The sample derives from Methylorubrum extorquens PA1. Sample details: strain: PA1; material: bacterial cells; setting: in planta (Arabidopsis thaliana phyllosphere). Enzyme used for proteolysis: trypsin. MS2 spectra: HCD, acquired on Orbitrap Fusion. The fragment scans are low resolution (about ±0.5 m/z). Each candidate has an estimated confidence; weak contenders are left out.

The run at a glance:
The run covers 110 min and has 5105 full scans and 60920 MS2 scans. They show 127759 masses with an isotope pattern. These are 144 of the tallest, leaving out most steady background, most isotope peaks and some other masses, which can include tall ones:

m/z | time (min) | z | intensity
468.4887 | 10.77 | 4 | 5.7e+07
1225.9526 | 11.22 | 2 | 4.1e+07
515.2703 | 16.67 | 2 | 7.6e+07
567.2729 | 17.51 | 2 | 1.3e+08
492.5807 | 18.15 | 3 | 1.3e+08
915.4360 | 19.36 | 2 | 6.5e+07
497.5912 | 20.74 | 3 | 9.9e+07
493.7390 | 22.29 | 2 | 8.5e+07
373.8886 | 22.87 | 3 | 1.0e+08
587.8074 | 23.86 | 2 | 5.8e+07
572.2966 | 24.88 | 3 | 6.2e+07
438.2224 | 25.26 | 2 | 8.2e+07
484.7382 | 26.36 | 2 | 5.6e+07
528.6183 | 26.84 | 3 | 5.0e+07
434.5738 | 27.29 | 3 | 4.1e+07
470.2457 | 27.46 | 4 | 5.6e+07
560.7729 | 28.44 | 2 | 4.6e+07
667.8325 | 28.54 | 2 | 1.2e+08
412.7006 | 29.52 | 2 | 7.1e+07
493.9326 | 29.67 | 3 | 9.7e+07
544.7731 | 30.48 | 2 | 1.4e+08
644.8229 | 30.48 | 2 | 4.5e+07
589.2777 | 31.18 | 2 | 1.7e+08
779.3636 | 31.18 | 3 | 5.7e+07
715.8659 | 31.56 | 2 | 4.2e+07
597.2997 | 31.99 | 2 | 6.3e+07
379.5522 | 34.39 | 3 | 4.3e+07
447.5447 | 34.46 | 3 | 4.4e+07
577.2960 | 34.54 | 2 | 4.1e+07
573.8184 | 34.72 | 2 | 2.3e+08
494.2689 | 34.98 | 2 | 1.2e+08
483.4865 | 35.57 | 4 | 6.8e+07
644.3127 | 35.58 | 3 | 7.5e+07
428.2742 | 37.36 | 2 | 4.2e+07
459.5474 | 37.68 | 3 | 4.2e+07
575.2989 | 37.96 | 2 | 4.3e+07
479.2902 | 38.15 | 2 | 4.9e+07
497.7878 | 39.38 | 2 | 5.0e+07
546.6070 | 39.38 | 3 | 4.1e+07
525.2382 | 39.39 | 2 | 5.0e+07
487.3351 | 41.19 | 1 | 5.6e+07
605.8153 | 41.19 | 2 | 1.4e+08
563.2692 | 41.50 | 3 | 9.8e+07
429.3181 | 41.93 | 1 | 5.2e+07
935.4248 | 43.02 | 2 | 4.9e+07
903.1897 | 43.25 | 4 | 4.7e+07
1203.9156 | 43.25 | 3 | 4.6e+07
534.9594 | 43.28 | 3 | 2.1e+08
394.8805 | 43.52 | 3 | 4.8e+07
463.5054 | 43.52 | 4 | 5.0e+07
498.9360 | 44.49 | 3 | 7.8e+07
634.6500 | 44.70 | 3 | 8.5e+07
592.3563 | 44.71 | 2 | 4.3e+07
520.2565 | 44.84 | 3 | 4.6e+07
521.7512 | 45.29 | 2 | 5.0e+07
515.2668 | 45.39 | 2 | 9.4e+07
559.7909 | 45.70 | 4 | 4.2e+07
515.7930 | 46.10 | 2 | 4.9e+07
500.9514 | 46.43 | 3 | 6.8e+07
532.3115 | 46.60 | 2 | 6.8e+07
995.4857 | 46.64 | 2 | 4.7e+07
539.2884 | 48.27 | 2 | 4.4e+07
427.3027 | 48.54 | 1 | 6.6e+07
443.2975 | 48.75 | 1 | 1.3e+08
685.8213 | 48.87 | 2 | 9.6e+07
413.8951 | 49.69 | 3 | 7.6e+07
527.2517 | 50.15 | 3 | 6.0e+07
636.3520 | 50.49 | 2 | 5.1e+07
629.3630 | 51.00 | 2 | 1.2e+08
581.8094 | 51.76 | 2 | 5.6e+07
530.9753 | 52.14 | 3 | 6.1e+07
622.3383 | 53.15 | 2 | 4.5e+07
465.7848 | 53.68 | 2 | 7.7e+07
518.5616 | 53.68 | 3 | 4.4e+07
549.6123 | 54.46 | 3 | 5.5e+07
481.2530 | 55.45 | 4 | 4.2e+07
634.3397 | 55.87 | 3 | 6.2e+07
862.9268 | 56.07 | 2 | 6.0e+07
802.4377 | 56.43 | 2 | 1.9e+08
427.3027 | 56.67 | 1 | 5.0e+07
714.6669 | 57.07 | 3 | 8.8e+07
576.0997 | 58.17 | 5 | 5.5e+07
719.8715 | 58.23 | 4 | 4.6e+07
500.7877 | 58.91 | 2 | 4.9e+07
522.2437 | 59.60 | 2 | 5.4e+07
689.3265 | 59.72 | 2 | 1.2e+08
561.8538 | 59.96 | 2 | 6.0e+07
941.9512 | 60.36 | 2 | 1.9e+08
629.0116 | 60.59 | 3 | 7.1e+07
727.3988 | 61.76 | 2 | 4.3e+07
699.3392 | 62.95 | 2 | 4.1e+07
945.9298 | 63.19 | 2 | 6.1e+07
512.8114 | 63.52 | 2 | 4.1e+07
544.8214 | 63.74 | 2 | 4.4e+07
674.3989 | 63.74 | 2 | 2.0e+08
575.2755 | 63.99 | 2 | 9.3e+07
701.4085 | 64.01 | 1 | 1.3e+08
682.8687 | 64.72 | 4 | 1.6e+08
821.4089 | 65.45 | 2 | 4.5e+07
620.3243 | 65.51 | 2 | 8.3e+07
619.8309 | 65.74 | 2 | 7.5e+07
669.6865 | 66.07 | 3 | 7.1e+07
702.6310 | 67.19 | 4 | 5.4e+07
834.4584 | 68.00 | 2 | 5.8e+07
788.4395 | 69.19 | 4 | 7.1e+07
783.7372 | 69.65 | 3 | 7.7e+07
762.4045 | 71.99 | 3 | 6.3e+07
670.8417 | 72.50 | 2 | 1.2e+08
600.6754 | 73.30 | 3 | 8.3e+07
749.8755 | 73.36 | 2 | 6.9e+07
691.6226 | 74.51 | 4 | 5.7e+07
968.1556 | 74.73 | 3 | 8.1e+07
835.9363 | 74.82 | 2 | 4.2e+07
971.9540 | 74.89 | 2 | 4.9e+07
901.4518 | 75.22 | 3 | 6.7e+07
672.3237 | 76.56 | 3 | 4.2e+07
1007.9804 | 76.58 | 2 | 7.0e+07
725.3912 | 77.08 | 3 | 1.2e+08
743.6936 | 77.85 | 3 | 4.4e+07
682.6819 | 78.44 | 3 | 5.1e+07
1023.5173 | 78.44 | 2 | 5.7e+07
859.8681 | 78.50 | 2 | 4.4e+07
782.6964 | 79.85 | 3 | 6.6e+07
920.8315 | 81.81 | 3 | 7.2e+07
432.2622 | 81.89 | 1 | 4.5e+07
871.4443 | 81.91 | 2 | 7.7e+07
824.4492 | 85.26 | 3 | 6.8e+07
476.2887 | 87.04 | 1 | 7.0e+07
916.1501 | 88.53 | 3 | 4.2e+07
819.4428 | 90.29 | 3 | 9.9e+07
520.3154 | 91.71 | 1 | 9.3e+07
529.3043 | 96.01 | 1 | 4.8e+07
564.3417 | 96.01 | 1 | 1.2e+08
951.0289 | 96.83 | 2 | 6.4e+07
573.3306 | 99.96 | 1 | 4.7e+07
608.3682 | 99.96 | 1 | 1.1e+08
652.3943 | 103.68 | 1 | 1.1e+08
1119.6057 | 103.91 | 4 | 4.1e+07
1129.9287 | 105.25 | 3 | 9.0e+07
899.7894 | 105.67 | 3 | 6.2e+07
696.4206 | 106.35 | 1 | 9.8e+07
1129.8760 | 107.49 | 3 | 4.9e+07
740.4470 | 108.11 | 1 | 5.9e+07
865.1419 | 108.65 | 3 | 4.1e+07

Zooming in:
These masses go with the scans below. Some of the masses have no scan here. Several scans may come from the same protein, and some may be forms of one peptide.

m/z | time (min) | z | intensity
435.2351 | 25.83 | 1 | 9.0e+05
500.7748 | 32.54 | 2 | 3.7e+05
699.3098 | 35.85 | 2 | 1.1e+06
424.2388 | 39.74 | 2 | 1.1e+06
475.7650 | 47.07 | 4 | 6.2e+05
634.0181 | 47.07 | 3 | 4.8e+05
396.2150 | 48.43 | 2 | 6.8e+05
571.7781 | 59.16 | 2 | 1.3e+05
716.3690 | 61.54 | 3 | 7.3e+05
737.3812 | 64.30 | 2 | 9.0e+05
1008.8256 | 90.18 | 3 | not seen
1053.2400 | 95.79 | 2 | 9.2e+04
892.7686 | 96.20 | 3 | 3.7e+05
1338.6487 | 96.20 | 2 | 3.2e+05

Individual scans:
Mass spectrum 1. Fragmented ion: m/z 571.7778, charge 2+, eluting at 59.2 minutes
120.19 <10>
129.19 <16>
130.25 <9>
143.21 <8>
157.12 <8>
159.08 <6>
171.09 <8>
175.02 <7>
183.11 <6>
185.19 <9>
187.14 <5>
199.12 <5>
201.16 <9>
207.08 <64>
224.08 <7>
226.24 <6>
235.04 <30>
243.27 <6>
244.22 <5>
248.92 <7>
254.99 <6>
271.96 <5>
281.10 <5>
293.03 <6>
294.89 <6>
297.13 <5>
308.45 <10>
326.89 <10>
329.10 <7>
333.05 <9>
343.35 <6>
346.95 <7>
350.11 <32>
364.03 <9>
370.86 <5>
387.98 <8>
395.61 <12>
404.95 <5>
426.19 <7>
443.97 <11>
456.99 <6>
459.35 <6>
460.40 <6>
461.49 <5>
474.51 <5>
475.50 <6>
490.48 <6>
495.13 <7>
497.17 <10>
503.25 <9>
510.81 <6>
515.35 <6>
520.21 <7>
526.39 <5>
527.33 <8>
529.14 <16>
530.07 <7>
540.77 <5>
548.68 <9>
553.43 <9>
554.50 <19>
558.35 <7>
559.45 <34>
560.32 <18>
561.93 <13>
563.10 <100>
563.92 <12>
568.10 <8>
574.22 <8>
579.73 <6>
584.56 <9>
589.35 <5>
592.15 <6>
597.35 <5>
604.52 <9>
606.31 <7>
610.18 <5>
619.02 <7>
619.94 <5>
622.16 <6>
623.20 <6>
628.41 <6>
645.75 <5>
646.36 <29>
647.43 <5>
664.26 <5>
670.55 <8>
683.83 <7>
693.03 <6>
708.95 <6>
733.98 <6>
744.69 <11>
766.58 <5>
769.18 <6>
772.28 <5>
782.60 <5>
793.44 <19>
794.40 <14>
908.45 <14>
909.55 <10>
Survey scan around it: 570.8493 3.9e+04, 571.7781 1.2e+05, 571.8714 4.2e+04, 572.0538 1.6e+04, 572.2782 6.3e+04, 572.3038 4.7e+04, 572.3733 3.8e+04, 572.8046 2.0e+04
Peak annotations:
- y1, 175.02
- y5, 559.45
- y6, 646.36
- y7, 793.44
- y8, 908.45
- b2, 235.04
- b3, 350.11
- b4, 497.17
- y1-H2O, 157.12
- y6-H2O, 628.41
- a2, 207.08
- p-H2O++, 563.10
- immonium F, 120.19
- y6 iso1, 647.43
- y8 iso1, 909.55
Proposed peptides:
  SFDFSPSSIR (confident)

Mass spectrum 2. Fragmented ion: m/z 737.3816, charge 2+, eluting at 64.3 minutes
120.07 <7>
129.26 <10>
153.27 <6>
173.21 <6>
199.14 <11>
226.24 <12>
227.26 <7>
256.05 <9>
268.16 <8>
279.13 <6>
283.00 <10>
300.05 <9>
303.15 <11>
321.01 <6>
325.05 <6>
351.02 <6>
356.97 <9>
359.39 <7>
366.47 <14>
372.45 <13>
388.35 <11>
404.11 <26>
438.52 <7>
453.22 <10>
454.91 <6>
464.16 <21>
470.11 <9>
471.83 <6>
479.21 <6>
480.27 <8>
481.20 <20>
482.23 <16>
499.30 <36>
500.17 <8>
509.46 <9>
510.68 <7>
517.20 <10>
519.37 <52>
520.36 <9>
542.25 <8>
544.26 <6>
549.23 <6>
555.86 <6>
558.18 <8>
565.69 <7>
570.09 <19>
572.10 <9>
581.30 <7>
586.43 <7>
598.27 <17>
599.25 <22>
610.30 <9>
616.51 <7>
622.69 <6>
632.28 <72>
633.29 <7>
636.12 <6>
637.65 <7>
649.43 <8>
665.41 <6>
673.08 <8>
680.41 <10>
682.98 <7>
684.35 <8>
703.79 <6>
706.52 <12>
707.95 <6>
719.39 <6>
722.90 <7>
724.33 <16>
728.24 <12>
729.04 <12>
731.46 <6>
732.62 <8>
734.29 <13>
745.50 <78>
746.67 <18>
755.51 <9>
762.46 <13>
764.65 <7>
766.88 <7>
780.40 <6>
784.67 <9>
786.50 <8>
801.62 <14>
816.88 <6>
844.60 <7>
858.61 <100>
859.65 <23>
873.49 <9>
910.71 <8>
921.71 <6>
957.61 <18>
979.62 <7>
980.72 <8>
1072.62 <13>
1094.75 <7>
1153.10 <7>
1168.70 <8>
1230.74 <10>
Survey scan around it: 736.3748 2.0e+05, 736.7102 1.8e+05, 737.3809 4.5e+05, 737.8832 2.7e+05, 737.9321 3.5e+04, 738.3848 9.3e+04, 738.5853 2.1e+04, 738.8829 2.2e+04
Peak annotations:
- y3, 303.15
- y4, 404.11
- y5, 519.37
- y6, 632.28
- y7, 745.50
- y8, 858.61
- y9, 957.61
- y10, 1072.62
- y12, 1230.74
- y13++, 673.08
- b5, 517.20
- b2-H2O, 226.24
- b3-H2O, 283.00
- b5-H2O, 499.30
- b6-H2O, 598.27
- b6-NH3, 599.25
- y5 iso1, 520.36
- y6 iso1, 633.29
- y7 iso1, 746.67
- y8 iso1, 859.65
Proposed peptides:
  ENGTDVLLIDTAGR (confident)

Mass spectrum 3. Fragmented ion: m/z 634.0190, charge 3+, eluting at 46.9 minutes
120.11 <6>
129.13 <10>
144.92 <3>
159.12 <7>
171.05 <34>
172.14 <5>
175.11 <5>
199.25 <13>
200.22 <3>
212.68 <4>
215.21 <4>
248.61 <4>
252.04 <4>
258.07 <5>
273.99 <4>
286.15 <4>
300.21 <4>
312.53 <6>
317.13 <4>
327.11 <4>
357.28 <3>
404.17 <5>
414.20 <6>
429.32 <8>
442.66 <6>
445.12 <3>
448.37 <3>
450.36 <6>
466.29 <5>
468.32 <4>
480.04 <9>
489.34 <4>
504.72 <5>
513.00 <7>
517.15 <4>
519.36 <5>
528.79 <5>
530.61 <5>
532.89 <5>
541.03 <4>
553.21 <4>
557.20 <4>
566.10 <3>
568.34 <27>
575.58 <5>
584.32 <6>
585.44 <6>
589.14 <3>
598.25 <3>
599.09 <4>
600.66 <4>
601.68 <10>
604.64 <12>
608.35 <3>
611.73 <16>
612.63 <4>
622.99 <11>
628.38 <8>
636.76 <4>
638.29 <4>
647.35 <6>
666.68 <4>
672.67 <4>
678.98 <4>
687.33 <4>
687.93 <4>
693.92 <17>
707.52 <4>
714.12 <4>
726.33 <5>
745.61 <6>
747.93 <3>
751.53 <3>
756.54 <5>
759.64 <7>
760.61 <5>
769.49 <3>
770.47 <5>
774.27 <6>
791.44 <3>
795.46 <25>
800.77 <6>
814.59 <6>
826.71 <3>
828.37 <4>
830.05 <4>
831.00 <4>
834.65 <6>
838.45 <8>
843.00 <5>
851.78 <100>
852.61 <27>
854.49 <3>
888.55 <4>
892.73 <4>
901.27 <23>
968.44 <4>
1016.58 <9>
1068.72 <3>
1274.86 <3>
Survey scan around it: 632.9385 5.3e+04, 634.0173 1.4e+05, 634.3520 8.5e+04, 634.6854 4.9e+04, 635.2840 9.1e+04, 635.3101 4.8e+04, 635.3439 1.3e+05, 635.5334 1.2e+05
Peak annotations:
- y1, 175.11
- y7, 759.64
- y8, 888.55
- y9, 1016.58
- y12++, 693.92
- y15++, 851.78
- y15+++, 568.34
- y16++, 901.27
- b2, 199.25
- a2, 171.05
Proposed peptides:
  VVLSDLKEKELEEAAAR (confident)

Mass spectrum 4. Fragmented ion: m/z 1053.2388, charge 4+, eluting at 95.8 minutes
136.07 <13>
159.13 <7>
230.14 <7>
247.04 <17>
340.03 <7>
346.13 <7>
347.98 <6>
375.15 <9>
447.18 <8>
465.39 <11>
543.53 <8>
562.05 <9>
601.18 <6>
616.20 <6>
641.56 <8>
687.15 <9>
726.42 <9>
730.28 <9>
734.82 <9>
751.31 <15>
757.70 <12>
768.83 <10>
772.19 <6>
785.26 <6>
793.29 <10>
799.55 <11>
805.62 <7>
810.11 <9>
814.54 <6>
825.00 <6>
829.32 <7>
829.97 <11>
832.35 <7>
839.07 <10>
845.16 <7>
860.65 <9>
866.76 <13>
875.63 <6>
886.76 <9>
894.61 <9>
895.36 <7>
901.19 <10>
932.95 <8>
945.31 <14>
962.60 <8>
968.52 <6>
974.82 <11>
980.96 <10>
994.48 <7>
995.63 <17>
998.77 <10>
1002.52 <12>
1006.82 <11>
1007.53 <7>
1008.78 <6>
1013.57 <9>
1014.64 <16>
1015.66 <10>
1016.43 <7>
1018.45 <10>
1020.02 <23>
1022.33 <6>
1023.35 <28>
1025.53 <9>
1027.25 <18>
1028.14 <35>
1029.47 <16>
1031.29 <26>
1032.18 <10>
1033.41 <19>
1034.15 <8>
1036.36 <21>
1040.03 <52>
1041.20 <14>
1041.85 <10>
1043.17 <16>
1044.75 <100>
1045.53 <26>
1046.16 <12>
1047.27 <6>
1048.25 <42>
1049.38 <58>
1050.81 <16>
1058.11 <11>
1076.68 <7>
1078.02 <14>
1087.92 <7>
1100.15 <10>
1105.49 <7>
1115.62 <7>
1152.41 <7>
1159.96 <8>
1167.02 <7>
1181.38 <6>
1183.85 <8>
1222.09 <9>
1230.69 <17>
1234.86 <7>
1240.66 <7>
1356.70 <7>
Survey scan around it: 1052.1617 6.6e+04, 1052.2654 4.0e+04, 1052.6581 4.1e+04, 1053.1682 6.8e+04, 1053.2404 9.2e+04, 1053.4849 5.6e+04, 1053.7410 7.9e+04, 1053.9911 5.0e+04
Peak annotations: -
Proposed peptides: unidentified

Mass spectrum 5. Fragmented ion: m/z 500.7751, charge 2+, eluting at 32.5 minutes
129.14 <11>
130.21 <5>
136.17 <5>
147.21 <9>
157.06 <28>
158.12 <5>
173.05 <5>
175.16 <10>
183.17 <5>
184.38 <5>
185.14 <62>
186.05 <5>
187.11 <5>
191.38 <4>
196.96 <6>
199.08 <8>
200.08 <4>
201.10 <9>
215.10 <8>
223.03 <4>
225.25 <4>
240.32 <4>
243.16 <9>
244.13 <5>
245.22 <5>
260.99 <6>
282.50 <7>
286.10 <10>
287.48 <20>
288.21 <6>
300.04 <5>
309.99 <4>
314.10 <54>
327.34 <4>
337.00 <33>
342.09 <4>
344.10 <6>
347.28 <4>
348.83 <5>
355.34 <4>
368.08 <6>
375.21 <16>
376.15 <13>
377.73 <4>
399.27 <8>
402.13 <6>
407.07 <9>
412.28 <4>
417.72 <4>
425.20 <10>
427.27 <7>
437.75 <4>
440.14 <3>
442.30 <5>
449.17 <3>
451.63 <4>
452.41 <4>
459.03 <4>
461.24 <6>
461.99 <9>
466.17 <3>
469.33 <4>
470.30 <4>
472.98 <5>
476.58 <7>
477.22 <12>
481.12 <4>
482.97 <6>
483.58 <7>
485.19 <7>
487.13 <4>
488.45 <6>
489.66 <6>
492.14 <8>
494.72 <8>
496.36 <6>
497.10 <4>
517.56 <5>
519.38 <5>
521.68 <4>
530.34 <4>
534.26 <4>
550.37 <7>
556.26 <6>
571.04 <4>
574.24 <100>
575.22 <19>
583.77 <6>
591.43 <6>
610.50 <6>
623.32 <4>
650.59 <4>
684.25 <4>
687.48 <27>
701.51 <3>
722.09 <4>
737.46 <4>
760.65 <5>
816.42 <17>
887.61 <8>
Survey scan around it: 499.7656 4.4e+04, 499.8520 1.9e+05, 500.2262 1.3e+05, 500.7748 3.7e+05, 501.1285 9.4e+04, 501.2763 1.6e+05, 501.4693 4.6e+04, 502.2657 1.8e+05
Peak annotations:
- y1, 175.16
- y4, 376.15
- y5, 477.22
- y6, 574.24
- y7, 687.48
- y8, 816.42
- b2, 185.14
- b3, 314.10
- b4, 427.27
- y2-NH3, 215.10
- y6-H2O, 556.26
- a3, 286.10
- a4, 399.27
- y1-H2O or a2, 157.06
- y6 iso1, 575.22
Proposed peptides:
  LAELPTSGGR (confident)

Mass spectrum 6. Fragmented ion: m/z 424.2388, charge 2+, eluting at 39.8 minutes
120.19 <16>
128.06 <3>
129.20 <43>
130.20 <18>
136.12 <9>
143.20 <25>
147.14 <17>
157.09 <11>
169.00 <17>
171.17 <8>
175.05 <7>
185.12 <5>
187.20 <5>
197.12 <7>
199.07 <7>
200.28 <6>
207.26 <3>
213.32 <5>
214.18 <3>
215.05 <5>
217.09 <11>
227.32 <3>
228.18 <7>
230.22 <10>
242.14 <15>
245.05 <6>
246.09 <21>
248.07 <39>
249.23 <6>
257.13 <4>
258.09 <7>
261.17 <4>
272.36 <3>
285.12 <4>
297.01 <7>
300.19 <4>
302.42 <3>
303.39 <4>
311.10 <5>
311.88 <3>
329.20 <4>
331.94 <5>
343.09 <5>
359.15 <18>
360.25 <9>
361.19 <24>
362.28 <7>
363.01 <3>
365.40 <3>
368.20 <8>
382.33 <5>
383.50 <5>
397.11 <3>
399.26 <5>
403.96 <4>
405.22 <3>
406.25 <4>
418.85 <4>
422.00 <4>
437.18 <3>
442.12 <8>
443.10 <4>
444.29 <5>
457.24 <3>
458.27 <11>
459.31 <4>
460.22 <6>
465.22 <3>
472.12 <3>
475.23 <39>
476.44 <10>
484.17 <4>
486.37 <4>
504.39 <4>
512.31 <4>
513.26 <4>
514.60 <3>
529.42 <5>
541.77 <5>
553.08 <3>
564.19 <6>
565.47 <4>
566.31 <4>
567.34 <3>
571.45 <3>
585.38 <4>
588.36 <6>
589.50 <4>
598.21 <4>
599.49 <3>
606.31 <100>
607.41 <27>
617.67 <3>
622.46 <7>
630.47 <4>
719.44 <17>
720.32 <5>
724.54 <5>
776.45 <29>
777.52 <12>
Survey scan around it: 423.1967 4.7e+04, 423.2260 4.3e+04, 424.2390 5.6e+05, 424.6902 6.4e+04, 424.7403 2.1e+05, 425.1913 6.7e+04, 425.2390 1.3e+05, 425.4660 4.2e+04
Peak annotations:
- y1, 147.14
- y2, 248.07
- y3, 361.19
- y4, 475.23
- y5, 606.31
- y6, 719.44
- y7, 776.45
- b2, 129.20
- b3, 242.14
- y2-H2O, 230.22
- y4-H2O, 457.24
- y4-NH3, 458.27
- y3 iso1, 362.28
- y4-NH3 iso1, 459.31
- y5 iso1, 607.41
- y6 iso1, 720.32
- y7 iso1, 777.52
Proposed peptides:
  AGLMNLTK (confident)

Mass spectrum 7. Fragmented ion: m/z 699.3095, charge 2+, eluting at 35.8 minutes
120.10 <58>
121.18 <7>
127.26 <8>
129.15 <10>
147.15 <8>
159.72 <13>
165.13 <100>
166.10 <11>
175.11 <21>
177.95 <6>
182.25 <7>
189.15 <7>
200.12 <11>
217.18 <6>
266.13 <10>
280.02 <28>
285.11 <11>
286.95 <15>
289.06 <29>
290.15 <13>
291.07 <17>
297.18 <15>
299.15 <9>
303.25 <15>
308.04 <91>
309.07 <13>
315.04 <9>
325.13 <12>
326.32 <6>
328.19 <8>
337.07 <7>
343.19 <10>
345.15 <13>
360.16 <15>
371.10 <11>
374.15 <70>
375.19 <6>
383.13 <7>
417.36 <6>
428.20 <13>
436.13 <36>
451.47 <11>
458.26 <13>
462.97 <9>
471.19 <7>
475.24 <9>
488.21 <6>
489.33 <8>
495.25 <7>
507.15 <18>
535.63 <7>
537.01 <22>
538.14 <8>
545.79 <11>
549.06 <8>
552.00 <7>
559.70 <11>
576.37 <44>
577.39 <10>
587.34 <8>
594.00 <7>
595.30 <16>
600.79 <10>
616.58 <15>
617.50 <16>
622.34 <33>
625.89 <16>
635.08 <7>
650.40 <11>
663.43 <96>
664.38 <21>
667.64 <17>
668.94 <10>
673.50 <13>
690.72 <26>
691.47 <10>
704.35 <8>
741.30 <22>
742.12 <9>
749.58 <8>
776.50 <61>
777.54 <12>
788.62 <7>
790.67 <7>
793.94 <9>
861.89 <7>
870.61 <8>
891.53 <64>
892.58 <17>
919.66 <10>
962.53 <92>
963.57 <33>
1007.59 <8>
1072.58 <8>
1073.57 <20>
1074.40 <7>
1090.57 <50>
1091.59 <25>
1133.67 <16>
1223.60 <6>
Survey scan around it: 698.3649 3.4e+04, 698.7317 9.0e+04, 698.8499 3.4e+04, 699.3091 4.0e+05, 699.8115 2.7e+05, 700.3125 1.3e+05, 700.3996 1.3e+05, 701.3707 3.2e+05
Peak annotations:
- y1, 175.11
- y3, 303.25
- y4, 374.15
- y6, 576.37
- y7, 663.43
- y8, 776.50
- y9, 891.53
- y10, 962.53
- y11, 1090.57
- y11++, 545.79
- y12++, 625.89
- b2, 308.04
- b3, 436.13
- b4, 507.15
- b5, 622.34
- b12, 1223.60
- y5-H2O, 471.19
- y11-H2O, 1072.58
- y11-NH3, 1073.57
- b9-NH3, 1007.59
- y4 iso1, 375.19
- y6 iso1, 577.39
- y7 iso1, 664.38
- y8 iso1, 777.54
- y9 iso1, 892.58
- y10 iso1, 963.57
- y11-NH3 iso1, 1074.40
- y11 iso1, 1091.59
Proposed peptides:
  FC[+57.0215]QADLSSDAGAR (confident)

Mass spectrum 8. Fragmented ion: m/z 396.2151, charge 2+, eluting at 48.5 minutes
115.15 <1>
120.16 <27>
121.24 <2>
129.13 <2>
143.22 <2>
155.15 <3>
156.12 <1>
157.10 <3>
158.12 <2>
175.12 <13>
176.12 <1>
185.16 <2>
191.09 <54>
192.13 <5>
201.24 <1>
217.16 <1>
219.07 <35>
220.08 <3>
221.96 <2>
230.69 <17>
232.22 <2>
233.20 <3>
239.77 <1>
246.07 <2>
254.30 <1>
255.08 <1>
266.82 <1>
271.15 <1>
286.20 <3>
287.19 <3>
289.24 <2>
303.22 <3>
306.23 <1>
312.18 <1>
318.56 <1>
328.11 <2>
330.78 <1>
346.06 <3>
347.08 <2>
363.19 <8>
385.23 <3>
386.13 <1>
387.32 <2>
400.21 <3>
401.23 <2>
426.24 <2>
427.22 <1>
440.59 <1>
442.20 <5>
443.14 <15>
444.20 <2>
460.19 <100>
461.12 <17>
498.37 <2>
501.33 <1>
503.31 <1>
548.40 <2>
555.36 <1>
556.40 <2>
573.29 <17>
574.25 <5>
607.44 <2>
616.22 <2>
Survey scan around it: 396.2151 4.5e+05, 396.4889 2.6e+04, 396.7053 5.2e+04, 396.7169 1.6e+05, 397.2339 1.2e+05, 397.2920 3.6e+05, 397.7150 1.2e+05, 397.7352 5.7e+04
Peak annotations:
- y1, 175.12
- y3, 363.19
- y4, 460.19
- y4++, 230.69
- y5, 573.29
- b2, 219.07
- y1-H2O, 157.10
- y3-NH3, 346.06
- y4-H2O, 442.20
- y4-NH3, 443.14
- a2, 191.09
- p-H2O++, 387.32
- immonium F, 120.16
- y4-NH3 iso1, 444.20
- y4 iso1, 461.12
- y5 iso1, 574.25
Proposed peptides:
  AFIPGMR (confident)

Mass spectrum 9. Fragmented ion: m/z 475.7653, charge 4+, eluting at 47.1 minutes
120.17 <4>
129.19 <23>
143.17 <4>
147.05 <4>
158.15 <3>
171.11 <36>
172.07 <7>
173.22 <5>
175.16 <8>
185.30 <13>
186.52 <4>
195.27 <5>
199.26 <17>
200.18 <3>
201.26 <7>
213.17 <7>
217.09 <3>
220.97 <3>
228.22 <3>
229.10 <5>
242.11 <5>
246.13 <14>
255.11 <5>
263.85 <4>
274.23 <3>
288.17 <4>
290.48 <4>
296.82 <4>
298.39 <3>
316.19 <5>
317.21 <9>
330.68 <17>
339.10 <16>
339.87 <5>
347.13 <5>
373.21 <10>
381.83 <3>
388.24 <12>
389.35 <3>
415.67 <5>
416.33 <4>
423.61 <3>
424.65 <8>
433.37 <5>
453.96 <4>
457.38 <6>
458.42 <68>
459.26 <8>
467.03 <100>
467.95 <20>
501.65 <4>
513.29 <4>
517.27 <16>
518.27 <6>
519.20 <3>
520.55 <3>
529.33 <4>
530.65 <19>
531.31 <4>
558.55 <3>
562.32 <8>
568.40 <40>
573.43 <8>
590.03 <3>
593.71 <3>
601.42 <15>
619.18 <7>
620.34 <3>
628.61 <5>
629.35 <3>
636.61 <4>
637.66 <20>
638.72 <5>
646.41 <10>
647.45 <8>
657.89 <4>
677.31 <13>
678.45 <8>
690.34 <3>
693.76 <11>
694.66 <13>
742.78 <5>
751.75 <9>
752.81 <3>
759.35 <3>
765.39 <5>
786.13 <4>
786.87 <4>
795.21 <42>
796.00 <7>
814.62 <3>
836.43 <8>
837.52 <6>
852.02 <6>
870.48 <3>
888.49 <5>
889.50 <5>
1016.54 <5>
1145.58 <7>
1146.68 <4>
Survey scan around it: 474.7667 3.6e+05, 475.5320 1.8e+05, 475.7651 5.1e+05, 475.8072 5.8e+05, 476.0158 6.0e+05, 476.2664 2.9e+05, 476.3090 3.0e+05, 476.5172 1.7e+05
Same neutral mass as scan 3, at another charge and at about the same time. Shared peaks include scan 3's b2, y1, y7, y8, y9, y12++ and y15+++.
Peak annotations:
- y1, 175.16
- y2, 246.13
- y3, 317.21
- y4, 388.24
- y5, 517.27
- y6, 646.41
- y7, 759.35
- y8, 888.49
- y9, 1016.54
- y10, 1145.58
- y10++, 573.43
- y11++, 637.66
- y12++, 693.76
- y13++, 751.75
- y14++, 795.21
- y14+++, 530.65
- y15+++, 568.40
- b2, 199.26
- y1-NH3, 158.15
- y2-NH3, 229.10
- a2, 171.11
- y4 iso1, 389.35
- y5 iso1, 518.27
- y10 iso1, 1146.68
Proposed peptides:
  VVLSDLKEKELEEAAAR (confident)

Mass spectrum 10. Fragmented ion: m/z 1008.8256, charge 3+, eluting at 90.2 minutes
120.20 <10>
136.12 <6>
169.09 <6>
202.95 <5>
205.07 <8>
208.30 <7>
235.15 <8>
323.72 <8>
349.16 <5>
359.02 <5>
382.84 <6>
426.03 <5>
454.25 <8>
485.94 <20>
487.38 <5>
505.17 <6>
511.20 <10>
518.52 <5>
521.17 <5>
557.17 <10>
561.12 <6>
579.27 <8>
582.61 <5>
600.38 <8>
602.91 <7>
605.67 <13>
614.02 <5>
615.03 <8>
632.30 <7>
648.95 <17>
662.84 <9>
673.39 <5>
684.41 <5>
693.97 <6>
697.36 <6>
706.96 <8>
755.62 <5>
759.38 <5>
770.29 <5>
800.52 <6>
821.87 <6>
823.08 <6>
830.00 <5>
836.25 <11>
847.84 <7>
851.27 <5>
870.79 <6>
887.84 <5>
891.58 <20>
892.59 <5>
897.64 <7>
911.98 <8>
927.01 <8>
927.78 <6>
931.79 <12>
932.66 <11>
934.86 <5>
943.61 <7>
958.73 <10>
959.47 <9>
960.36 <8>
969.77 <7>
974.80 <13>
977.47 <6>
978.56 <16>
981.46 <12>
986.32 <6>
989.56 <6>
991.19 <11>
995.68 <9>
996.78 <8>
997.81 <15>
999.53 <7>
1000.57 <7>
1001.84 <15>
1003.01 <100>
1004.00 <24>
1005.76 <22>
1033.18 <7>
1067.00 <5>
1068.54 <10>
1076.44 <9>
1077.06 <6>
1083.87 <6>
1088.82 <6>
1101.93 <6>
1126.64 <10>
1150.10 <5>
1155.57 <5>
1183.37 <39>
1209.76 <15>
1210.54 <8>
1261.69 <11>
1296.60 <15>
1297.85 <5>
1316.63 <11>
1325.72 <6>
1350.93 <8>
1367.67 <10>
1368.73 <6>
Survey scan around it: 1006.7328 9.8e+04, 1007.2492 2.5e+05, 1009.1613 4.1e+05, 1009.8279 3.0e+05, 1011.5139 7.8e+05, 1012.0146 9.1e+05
Peak annotations:
- y8, 981.46
- y10, 1209.76
- y11, 1296.60
- y11++, 648.95
- y12, 1367.67
- y16++, 891.58
- y17++, 927.01
- y20++, 1077.06
- y21++, 1126.64
- y22++, 1183.37
- b2, 235.15
- b6, 561.12
- b12-NH3, 1155.57
- p-H2O+++, 1003.01
- immonium F, 120.20
- immonium Y, 136.12
- y12 iso1, 1368.73
Proposed peptides:
  AYGPDGVLVNSVAPAFVASPMTDAMMEKR (confident)

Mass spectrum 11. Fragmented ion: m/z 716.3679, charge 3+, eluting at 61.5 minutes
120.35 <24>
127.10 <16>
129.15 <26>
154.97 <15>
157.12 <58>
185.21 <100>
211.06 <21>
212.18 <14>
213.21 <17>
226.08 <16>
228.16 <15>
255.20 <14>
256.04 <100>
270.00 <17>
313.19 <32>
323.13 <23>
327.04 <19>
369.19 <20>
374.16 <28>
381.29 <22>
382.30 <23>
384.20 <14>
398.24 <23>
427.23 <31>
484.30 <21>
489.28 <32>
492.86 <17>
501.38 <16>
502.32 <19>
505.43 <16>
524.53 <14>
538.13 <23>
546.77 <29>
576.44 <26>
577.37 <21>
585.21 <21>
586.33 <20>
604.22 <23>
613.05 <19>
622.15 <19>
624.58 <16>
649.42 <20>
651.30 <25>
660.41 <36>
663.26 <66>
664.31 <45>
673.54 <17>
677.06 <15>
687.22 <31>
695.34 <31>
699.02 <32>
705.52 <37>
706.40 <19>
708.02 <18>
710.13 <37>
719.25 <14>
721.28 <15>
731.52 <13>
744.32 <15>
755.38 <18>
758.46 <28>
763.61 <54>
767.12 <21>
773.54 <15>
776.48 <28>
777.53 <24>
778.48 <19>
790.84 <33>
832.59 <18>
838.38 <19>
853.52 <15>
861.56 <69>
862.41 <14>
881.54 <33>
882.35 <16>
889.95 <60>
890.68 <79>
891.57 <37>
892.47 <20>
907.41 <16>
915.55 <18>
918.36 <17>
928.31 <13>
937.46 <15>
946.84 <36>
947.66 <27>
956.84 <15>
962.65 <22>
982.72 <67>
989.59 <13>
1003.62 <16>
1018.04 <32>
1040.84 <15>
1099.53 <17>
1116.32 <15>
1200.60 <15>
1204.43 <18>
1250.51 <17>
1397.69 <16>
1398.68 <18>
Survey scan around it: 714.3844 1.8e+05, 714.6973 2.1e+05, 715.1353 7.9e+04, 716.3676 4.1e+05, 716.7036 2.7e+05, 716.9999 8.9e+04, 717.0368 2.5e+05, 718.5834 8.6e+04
Compared with scan 7, the neutral mass is about 749.48 Da heavier. Shared peaks include scan 7's y4, y6, y7, y8 and y10.
Peak annotations:
- y4, 374.16
- y5, 489.28
- y6, 576.44
- y7, 663.26
- y8, 776.48
- y10, 962.65
- y12, 1250.51
- y13, 1397.69
- y14++, 763.61
- y16++, 861.56
- y17++, 889.95
- y18++, 946.84
- b2, 185.21
- b3, 256.04
- b4, 369.19
- y8-H2O, 758.46
- b6-H2O, 505.43
- a2 or y1-H2O, 157.12
- a3 or y2-H2O, 228.16
Proposed peptides:
  LAALGPVKFC[+57.0215]QADLSSDAGAR (confident)

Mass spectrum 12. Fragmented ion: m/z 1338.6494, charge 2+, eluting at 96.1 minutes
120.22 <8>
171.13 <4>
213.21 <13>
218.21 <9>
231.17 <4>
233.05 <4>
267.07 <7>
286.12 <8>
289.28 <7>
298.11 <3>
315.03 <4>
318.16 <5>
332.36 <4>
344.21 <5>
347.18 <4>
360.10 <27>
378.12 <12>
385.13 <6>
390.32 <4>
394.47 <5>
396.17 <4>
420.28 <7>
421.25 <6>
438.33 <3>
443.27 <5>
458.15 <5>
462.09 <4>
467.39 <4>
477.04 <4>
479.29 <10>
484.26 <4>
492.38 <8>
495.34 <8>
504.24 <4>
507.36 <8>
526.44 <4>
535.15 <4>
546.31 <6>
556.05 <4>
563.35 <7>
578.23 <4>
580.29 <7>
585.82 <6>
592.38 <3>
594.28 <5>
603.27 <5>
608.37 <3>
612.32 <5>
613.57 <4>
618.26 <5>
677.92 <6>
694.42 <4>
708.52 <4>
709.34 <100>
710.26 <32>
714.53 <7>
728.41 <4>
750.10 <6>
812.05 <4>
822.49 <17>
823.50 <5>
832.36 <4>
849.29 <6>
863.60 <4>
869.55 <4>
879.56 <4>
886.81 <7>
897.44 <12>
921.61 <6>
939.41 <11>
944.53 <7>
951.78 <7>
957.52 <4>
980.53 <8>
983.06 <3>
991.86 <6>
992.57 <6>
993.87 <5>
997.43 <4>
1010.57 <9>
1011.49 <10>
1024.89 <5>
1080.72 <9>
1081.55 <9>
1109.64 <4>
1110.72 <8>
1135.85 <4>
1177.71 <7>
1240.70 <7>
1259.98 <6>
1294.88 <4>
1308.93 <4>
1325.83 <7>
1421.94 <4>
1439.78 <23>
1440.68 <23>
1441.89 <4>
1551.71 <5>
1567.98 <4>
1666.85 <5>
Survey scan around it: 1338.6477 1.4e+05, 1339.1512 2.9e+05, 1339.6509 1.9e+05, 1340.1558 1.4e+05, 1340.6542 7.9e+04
Peak annotations:
- y2, 218.21
- y3, 289.28
- y5, 612.32
- y6, 709.34
- y7, 822.49
- y9, 1080.72
- y12, 1439.78
- y14, 1666.85
- y15++, 869.55
- b2, 213.21
- b3, 360.10
- b4, 507.36
- b5, 608.37
- b8, 939.41
- b9, 1010.57
- b10, 1109.64
- y5-H2O, 594.28
- b8-H2O, 921.61
- b9-H2O, 992.57
- a3, 332.36
- a4, 479.29
- a10, 1081.55
- immonium F, 120.22
- y6 iso1, 710.26
- y7 iso1, 823.50
- y12 iso1, 1440.68
Proposed peptides:
  IVFFTSEDAVQPYVEELPYC[+57.0215]AAK (confident)

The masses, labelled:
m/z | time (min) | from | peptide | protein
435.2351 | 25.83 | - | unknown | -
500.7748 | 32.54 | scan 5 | LAELPTSGGR | Patatin (A0A1S1P9G9)
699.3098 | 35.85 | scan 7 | FC[+57.0215]QADLSSDAGAR | Ketoacyl reductase (A0A1S1P528)
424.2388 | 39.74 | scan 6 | AGLMNLTK | Ketoacyl reductase (A0A1S1P528)
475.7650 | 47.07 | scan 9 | VVLSDLKEKELEEAAAR | Ketoacyl reductase (A0A1S1P528)
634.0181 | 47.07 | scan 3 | VVLSDLKEKELEEAAAR | Ketoacyl reductase (A0A1S1P528)
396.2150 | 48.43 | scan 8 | AFIPGMR | Ketoacyl reductase (A0A1S1P528)
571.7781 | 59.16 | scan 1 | SFDFSPSSIR | Patatin (A0A1S1P9G9)
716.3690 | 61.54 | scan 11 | LAALGPVKFC[+57.0215]QADLSSDAGAR | Ketoacyl reductase (A0A1S1P528)
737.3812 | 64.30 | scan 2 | ENGTDVLLIDTAGR | ftsY
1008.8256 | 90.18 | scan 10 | AYGPDGVLVNSVAPAFVASPMTDAMMEKR | Ketoacyl reductase (A0A1S1P528)
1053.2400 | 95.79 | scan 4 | unknown | -
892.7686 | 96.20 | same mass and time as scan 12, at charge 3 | IVFFTSEDAVQPYVEELPYC[+57.0215]AAK | Ketoacyl reductase (A0A1S1P528)
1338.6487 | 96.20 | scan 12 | IVFFTSEDAVQPYVEELPYC[+57.0215]AAK | Ketoacyl reductase (A0A1S1P528)

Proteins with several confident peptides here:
- Scans 1 and 5: 2 peptides of Patatin (BK022_11215, A0A1S1P9G9, Methylorubrum extorquens). These scans cover residues 300-309 and 326-335 of its 341 residues.
- Scans 3, 6, 7, 8, 9, 10, 11 and 12: 7 peptides of Ketoacyl reductase (BK022_10030, A0A1S1P528, Methylorubrum extorquens). These scans cover residues 34-71, 126-132, 139-169 and 174-202 of its 268 residues.